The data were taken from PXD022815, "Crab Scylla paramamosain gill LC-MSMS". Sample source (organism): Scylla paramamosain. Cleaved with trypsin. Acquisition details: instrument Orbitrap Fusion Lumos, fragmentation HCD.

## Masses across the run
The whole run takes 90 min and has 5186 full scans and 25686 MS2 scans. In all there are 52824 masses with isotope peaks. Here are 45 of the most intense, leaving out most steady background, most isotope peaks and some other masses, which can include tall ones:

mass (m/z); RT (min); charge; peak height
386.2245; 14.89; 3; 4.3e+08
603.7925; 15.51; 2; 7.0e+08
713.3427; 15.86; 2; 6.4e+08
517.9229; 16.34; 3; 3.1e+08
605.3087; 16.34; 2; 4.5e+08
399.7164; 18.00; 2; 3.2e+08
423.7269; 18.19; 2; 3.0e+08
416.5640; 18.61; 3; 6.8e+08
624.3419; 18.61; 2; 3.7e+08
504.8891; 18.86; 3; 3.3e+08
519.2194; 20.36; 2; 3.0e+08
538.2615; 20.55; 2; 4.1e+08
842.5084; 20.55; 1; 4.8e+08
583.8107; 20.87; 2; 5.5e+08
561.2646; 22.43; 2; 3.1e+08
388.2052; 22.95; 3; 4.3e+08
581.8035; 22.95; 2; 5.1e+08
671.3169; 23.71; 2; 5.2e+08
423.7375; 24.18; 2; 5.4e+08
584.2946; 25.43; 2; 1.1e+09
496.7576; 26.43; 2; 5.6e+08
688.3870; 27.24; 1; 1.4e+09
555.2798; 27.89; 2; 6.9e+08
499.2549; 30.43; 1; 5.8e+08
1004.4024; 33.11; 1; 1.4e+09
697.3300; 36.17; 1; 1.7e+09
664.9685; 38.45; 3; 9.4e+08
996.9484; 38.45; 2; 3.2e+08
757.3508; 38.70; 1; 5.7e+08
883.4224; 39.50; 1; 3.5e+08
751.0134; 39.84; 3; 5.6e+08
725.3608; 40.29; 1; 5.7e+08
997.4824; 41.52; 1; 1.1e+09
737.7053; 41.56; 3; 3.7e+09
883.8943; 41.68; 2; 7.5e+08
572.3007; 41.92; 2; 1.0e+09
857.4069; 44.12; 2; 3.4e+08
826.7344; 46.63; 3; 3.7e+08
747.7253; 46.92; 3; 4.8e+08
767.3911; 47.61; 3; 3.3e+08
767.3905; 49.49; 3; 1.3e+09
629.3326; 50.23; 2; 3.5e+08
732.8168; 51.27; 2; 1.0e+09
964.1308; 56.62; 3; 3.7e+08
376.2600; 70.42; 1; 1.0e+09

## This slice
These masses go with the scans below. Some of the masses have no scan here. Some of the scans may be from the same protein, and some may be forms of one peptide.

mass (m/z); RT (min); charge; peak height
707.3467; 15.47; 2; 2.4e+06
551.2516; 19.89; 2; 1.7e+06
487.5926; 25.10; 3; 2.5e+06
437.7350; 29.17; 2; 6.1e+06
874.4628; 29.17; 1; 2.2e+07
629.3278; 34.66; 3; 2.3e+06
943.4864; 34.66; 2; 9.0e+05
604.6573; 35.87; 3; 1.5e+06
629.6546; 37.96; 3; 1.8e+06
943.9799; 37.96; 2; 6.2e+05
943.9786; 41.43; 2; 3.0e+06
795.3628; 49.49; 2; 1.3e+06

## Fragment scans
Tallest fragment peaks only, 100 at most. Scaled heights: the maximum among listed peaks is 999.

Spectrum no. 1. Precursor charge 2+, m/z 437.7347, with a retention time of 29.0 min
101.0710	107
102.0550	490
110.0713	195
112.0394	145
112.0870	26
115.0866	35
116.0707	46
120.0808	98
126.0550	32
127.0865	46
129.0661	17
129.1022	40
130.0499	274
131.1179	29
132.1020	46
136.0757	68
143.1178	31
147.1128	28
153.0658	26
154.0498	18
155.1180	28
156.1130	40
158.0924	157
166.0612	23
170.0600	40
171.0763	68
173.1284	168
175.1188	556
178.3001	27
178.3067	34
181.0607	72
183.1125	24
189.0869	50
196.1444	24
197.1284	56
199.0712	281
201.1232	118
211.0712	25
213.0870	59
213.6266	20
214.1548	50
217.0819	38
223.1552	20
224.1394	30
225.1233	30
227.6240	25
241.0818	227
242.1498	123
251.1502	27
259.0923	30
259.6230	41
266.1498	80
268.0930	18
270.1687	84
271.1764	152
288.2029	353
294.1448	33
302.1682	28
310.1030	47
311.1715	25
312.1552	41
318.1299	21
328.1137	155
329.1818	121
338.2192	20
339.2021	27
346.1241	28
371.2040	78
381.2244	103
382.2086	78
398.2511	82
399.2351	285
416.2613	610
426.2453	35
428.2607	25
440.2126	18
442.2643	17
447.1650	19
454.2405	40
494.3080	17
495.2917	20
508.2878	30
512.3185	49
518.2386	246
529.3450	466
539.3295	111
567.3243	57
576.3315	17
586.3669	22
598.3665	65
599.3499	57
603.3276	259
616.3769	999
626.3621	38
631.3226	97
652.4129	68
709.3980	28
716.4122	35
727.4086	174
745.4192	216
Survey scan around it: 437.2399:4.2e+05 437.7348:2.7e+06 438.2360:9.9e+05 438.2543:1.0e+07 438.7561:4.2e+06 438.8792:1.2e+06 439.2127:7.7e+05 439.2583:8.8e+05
Matched peaks: imm. Q = 101.07, a1 = 102.06, imm. R-NH3 = 112.09, b1 = 130.05, y1-NH3 = 158.09, int. SL-CO = 173.13, y1 = 175.12, int. SL-H2O = 183.11, int. ES-CO = 189.09, int. ES-H2O = 199.07, int. SL = 201.12, int. LQ-CO = 214.15, int. ES = 217.08, b2-H2O = 241.08, int. LQ = 242.15, b2 = 259.09, y2-NH3 = 271.18, y2 = 288.20, int. SLQ-H2O = 311.17, a3 = 318.13, b3-H2O = 328.11, int. SLQ = 329.18, b3 = 346.12, y3-H2O = 398.25, y3-NH3 = 399.24, y3 = 416.26, int. SLQL = 442.26, y4-NH3 = 512.32, y4 = 529.35, y5-H2O = 598.37, y5-NH3 = 599.35, y5 = 616.38, y6-H2O = 727.41, y6 = 745.42
Peptide call: [Acetyl]-SESLQLR
Estimated confidence: very high

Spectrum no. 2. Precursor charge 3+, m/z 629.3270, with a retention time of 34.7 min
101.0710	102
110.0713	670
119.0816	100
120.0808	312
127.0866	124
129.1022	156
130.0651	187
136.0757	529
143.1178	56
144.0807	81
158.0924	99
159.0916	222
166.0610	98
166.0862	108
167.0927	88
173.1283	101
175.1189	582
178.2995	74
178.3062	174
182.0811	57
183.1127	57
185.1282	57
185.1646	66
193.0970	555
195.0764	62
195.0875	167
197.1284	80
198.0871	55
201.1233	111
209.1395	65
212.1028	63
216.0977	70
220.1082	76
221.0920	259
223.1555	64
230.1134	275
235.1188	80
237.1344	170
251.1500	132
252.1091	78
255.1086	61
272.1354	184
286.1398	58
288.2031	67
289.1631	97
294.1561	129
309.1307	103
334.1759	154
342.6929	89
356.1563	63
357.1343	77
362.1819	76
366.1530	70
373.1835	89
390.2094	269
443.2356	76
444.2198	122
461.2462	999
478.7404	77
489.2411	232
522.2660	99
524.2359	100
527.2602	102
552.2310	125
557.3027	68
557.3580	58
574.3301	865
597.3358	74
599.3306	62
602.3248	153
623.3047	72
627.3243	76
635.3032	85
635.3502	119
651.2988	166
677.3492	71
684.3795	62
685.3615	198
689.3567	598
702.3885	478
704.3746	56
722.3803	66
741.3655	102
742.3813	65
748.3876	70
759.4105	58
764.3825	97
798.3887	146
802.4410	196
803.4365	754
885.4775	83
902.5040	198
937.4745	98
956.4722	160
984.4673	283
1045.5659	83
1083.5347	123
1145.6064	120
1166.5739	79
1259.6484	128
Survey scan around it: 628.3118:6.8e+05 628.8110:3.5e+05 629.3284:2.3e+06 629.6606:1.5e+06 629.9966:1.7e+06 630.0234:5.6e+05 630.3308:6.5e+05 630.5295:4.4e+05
Matched peaks: imm. Q = 101.07, imm. H = 110.07, imm. Y = 136.08, y1-NH3 = 158.09, imm. W = 159.09, int. GH-CO = 167.09, int. VT-CO = 173.13, y1 = 175.12, int. VT-H2O = 183.11, int. IA = 185.13, a2 = 193.10, int. GH = 195.09, int. TN-H2O = 198.09, int. VT = 201.12, int. TQ-H2O = 212.10, int. TN = 216.10, b2 = 221.09, int. TQ = 230.11, int. HN = 252.11, y2-NH3 = 272.14, y2 = 289.16, int. VGH = 294.16, int. GHN = 309.13, b3 = 334.18, y6-H2O²⁺ = 342.69, b7-H2O²⁺ = 362.18, int. GHNG = 366.15, y3-NH3 = 373.18, y3 = 390.21, y4-H2O = 443.24, y4-NH3 = 444.22, y4 = 461.25, y5-NH3 = 557.30, y5 = 574.33, a6 = 599.33, b6 = 627.32, y6-H2O = 684.38, y6-NH3 = 685.36, y6 = 702.39, b7 = 741.37, b8 = 798.39, y7 = 803.44, y8-NH3 = 885.48, y8 = 902.50, a9 = 956.47, b9 = 984.47, b10 = 1083.53, y10 = 1145.61, b11-H2O = 1166.57, y11 = 1259.65
Peptide call: GYLVGHNGWVTQIATNR
Estimated confidence: very high

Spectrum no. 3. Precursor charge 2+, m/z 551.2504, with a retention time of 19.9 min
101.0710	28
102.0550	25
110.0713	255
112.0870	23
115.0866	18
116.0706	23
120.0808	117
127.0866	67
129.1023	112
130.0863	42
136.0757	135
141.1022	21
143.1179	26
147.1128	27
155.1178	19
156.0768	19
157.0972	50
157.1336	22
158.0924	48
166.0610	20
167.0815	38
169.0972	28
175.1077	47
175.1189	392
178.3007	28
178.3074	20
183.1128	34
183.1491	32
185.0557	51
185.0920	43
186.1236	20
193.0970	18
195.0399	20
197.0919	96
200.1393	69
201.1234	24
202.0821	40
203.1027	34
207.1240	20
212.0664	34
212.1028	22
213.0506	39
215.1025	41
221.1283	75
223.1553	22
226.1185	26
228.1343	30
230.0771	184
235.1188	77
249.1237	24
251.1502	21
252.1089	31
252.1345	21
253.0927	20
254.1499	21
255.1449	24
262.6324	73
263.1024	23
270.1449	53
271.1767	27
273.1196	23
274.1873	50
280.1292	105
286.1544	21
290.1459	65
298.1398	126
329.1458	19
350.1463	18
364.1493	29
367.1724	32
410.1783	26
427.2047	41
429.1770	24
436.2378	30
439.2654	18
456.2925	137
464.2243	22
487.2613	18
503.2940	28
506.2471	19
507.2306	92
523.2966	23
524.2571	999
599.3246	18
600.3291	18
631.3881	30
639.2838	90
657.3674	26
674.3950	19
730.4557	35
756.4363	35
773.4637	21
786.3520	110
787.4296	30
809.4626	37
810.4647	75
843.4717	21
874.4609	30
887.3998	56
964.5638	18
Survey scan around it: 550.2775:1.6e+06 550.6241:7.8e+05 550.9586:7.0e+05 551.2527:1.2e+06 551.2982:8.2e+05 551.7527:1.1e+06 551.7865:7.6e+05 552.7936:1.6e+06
Matched peaks: imm. H = 110.07, imm. R-NH3 = 112.09, imm. F = 120.08, y1-NH3 = 158.09, int. TT-CO = 175.11, y1 = 175.12, int. TT-H2O = 185.09, b2-H2O = 197.09, int. TT = 203.10, int. PH-CO = 207.12, b2 = 215.10, int. TF-CO = 221.13, int. PH = 235.12, int. TF = 249.12, int. HD = 253.09, y4²⁺ = 262.63, int. FD = 263.10, y2-NH3 = 273.12, y2 = 290.15, b3-H2O = 298.14, int. DPH = 350.15, int. TFD = 364.15, y3-NH3 = 410.18, y3 = 427.20, y4-H2O = 506.25, y4-NH3 = 507.23, y4 = 524.26, y5 = 639.28, y6 = 786.35, y7 = 887.40
Peptide call: [Acetyl]-ATTFDPHDR
Estimated confidence: very high

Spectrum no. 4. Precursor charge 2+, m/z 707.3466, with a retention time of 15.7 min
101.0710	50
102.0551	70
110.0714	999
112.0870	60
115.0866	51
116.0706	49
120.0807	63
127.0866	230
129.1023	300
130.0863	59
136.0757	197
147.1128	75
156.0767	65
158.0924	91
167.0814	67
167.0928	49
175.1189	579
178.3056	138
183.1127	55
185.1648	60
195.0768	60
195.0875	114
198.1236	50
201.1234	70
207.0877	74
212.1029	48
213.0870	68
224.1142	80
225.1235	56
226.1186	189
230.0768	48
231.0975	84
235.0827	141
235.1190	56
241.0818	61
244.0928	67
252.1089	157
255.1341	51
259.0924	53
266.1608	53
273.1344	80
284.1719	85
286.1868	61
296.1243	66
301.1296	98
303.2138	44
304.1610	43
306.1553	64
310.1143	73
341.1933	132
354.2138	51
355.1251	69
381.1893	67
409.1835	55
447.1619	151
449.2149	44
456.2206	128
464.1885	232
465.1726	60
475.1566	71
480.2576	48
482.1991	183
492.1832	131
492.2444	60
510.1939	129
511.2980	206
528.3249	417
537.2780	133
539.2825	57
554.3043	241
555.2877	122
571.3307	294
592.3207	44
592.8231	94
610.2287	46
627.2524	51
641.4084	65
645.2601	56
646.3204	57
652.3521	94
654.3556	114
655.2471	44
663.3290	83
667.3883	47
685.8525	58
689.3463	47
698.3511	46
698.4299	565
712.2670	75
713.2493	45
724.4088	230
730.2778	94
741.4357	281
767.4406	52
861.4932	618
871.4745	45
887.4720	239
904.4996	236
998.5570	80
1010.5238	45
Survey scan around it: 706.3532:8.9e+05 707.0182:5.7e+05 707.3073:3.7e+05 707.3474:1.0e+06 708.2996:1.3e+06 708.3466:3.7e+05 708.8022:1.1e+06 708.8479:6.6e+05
Matched peaks: none made
Peptide call: unidentified

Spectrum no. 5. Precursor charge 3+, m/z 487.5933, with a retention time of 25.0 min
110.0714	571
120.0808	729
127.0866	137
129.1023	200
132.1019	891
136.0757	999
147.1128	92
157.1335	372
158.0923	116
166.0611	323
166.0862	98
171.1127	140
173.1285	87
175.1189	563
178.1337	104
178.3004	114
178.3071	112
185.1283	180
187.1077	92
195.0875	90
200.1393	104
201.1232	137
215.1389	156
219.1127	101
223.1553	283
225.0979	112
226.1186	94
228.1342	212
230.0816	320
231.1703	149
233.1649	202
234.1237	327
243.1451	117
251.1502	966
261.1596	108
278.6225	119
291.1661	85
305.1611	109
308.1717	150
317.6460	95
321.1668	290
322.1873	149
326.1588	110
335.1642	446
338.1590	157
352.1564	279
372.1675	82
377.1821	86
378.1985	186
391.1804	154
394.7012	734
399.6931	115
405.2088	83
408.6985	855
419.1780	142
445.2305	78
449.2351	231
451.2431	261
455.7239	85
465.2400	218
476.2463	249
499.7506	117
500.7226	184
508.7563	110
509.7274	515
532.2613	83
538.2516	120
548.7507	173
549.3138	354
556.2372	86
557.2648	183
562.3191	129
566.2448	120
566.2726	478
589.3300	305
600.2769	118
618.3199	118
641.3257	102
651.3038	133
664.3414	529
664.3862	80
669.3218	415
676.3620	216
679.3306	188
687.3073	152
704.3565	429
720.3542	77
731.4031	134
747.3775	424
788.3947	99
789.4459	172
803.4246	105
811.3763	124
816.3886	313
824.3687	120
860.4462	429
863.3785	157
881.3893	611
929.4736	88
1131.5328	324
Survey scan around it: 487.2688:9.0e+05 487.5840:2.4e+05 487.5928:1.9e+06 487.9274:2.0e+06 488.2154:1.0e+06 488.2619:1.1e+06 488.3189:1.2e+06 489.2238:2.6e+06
Matched peaks: imm. H = 110.07, imm. F = 120.08, y1 = 132.10, a2 = 223.16, y2 = 231.17, b2 = 251.15, b3 = 308.17, b6-H2O²⁺ = 326.16, b6²⁺ = 335.16, int. SHF = 372.17, b7-H2O²⁺ = 399.69, b7²⁺ = 408.70, int. HGHS = 419.18, b4 = 445.23, b8²⁺ = 465.24, b9-H2O²⁺ = 499.75, b9²⁺ = 508.76, b5 = 532.26, b10-H2O²⁺ = 557.26, b10²⁺ = 566.27, a6 = 641.33, b6 = 669.32, a7 = 788.39, b7 = 816.39, b8 = 929.47, b10 = 1131.53
Peptide call: LHGHSHFISDVVL
Estimated confidence: very high

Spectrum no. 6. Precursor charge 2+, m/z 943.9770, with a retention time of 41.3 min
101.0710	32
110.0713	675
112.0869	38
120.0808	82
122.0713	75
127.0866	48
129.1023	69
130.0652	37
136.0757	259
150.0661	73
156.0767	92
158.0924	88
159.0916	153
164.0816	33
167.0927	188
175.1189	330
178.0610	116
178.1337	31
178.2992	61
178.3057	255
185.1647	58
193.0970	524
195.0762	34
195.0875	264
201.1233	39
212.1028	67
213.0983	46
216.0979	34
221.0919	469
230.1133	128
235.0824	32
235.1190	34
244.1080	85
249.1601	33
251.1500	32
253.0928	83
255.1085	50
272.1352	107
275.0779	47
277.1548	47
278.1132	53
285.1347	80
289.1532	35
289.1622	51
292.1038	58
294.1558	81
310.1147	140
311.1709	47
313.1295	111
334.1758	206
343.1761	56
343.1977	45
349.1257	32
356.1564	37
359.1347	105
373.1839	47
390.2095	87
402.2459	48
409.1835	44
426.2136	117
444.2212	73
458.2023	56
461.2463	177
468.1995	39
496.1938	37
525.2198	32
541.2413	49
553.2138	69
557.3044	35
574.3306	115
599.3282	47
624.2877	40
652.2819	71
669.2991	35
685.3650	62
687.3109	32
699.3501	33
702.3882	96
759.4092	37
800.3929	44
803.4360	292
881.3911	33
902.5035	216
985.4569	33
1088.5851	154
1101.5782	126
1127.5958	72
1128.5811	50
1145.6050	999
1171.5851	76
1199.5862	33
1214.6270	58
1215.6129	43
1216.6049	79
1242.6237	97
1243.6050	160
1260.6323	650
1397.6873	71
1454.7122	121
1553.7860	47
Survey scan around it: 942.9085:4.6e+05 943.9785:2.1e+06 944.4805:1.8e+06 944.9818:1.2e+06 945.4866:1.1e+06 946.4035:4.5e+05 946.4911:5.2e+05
Relative to scan 2, this peptide measures about 0.98 Da heavier. The peaks in common include that scan's y2, y3, y4, y5, y6, y7, y8 and y10. Shifted by that mass: scan 2's b9 to 985.46, y11 to 1260.63.
Matched peaks: imm. Q = 101.07, imm. H = 110.07, imm. R-NH3 = 112.09, imm. Y = 136.08, y1-NH3 = 158.09, imm. W = 159.09, int. GH-CO = 167.09, y1 = 175.12, a2 = 193.10, int. GH = 195.09, int. VT = 201.12, int. TQ-H2O = 212.10, int. TN = 216.10, b2 = 221.09, int. TQ = 230.11, int. GW = 244.11, int. YL-CO = 249.16, int. HN[Deamidated] = 253.09, y2-NH3 = 272.14, int. YL = 277.15, y2 = 289.16, int. VGH = 294.16, int. GHN[Deamidated] = 310.11, b3 = 334.18, int. GWV = 343.18, int. TQI = 343.20, int. N[Deamidated]GW = 359.13, y3-NH3 = 373.18, y3 = 390.21, int. VGHN[Deamidated] = 409.18, y4-NH3 = 444.22, int. N[Deamidated]GWV = 458.20, y4 = 461.25, int. HN[Deamidated]GW = 496.19, y5-NH3 = 557.30, y5 = 574.33, y6-NH3 = 685.37, y12²⁺ = 699.35, y6 = 702.39, y7 = 803.44, y8 = 902.50, b9 = 985.46, y9 = 1088.59, y10-H2O = 1127.60, y10-NH3 = 1128.58, y10 = 1145.61, y11-H2O = 1242.62, y11-NH3 = 1243.61, y11 = 1260.63, y12 = 1397.69, y13 = 1454.71, y14 = 1553.79
Peptide call: GYLVGHN[Deamidated]GWVTQIATNR
Estimated confidence: very high

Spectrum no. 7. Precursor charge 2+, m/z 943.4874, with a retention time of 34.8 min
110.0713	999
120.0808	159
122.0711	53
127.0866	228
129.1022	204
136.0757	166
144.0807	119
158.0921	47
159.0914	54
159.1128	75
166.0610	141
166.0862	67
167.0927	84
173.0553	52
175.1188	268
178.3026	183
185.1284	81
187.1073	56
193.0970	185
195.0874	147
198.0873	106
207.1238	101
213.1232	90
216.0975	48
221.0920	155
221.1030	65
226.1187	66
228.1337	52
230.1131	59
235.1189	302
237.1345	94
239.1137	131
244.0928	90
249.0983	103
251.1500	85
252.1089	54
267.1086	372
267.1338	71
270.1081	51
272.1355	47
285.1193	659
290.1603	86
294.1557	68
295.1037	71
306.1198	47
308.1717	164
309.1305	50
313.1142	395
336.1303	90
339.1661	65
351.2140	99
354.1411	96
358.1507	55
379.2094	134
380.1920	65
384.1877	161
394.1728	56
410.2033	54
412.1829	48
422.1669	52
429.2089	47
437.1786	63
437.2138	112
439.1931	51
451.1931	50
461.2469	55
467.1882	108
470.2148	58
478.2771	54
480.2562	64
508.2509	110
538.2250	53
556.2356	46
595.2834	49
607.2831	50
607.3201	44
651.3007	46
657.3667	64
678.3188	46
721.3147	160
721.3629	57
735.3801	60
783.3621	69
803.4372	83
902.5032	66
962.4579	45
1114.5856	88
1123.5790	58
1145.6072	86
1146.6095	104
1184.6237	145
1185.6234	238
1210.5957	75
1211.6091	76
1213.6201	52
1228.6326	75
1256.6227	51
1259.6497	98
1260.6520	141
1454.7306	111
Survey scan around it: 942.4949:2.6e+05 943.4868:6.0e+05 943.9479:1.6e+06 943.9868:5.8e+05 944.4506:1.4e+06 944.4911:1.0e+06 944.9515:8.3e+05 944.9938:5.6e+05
The same neutral mass as scan 2, at another charge and at about the same time. Shared peaks include scan 2's b2, y1, y4, y7, y8, y10 and y11.
Matched peaks: imm. H = 110.07, imm. Y = 136.08, y1-NH3 = 158.09, imm. W = 159.09, y1 = 175.12, a2 = 193.10, b2 = 221.09, y2-NH3 = 272.14, int. VGH = 294.16, int. GHN = 309.13, int. NGW = 358.15, y4 = 461.25, y7 = 803.44, y8 = 902.50, y10 = 1145.61, y10 13C = 1146.61, y11 = 1259.65, y11 13C = 1260.65
Peptide call: GYLVGHNGWVTQIATNR
Estimated confidence: high

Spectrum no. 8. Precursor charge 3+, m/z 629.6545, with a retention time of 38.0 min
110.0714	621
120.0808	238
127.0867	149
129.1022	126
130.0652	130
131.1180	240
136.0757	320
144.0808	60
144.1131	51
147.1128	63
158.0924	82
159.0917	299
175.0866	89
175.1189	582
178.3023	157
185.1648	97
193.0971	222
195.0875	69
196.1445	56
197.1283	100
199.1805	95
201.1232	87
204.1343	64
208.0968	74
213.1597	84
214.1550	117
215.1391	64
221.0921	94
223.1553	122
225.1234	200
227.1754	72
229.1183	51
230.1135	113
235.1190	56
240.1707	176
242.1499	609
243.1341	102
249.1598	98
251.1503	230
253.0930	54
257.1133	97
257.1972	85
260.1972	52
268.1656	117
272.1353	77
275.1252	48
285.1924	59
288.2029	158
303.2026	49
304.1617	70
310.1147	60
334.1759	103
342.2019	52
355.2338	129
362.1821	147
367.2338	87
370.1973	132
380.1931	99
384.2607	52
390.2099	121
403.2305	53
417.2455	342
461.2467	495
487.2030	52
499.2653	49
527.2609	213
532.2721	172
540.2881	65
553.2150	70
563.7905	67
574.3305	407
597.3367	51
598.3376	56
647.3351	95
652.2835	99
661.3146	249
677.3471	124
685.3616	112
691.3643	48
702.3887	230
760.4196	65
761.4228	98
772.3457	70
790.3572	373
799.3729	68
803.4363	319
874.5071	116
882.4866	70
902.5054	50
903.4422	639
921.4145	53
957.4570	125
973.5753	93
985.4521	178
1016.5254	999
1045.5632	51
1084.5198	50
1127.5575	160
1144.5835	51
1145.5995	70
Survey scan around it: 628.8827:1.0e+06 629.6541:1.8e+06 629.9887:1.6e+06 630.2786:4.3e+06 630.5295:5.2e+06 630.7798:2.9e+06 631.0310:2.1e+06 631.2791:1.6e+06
Same neutral mass as scan 6, at another charge, but 3 min earlier. The peaks in common include scan 6's y1, y3, y4, y5, y6, y7, y8 and y10.
Matched peaks: imm. H = 110.07, imm. Y = 136.08, y1-NH3 = 158.09, imm. W = 159.09, y1 = 175.12, a2 = 193.10, b2 = 221.09, y2-NH3 = 272.14, int. GHN[Deamidated] = 310.11, b3 = 334.18, y3 = 390.21, y4 = 461.25, y5 = 574.33, y6-NH3 = 685.36, y6 = 702.39, b8 = 799.37, y7 = 803.44, y8 = 902.51, a9 = 957.46, b9 = 985.45, b10 = 1084.52, y10 = 1145.60
Peptide call: GYLVGHN[Deamidated]GWVTQIATNR
Estimated confidence: high

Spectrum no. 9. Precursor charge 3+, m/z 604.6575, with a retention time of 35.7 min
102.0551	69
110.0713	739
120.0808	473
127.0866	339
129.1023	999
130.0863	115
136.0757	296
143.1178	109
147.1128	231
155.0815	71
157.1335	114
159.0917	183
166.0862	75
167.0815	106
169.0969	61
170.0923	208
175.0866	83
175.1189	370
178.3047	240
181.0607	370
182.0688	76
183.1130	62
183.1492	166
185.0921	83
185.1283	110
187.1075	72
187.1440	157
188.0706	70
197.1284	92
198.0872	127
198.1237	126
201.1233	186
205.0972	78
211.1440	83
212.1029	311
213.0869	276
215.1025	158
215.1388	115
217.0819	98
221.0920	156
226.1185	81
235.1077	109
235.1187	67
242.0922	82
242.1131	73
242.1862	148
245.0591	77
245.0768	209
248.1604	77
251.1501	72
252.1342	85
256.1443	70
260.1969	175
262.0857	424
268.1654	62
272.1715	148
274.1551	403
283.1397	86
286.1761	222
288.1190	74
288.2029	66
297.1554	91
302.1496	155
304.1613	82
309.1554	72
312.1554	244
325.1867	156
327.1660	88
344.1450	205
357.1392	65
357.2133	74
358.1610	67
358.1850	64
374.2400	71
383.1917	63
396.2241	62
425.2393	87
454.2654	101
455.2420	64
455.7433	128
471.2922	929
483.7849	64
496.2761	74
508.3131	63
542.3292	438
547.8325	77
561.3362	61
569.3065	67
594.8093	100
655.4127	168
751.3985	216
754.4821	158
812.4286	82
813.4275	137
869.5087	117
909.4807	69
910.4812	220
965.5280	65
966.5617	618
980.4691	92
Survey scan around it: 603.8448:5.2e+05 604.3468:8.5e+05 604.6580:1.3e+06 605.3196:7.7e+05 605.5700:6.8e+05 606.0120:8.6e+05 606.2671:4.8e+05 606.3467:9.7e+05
Matched peaks: imm. E = 102.06, y1-H2O = 129.10, y1-NH3 = 130.09, y1 = 147.11, b2-CH4SO = 198.09, y2-H2O = 242.19, b2-NH3 = 245.06, y2 = 260.20, b2 = 262.09, int. APN = 283.14, b3-CH4SO = 297.16, int. PDV = 312.16, int. PNL = 325.19, int. VDE = 344.15, y3-NH3 = 357.21, int. DEL = 358.16, y3 = 374.24, int. IAPN = 396.22, int. PDVI = 425.24, y4-NH3 = 454.27, y4 = 471.29, y9²⁺ = 483.78, int. PDVIA = 496.28, y5 = 542.33, y10²⁺ = 547.83, y6 = 655.41, y7 = 754.48, y8 = 869.51, y9 = 966.56
Peptide call: NM[Oxidation]VDELKPDVIAPNLK
Estimated confidence: very high

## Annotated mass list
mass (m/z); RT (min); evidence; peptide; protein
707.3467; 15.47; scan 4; unlabelled; -
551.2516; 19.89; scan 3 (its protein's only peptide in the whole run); [Acetyl]-ATTFDPHDR; Adapter molecule Crk (A0AAW0SWB9) (rests on one peptide)
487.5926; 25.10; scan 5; LHGHSHFISDVVL; Small ribosomal subunit protein RACK1 (A0A068CA57)
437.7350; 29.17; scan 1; [Acetyl]-SESLQLR; Small ribosomal subunit protein RACK1 (A0A068CA57)
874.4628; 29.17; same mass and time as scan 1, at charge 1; [Acetyl]-SESLQLR; Small ribosomal subunit protein RACK1 (A0A068CA57)
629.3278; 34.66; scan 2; GYLVGHNGWVTQIATNR; Small ribosomal subunit protein RACK1 (A0A068CA57)
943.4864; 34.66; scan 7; GYLVGHNGWVTQIATNR; Small ribosomal subunit protein RACK1 (A0A068CA57)
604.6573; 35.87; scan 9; NM[Oxidation]VDELKPDVIAPNLK; Small ribosomal subunit protein RACK1 (A0A068CA57)
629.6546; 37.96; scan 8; GYLVGHN[Deamidated]GWVTQIATNR; Small ribosomal subunit protein RACK1 (A0A068CA57)
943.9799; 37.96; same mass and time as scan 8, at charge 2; GYLVGHN[Deamidated]GWVTQIATNR; Small ribosomal subunit protein RACK1 (A0A068CA57)
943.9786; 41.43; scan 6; GYLVGHN[Deamidated]GWVTQIATNR; Small ribosomal subunit protein RACK1 (A0A068CA57)
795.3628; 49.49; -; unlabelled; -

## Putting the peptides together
- Scans 1, 2, 5, 6, 7, 8 and 9: 4 peptides of Small ribosomal subunit protein RACK1 (O3P69_009504, A0A068CA57). These scans cover residues 2-25, 59-71 and 265-280 of its 318 residues.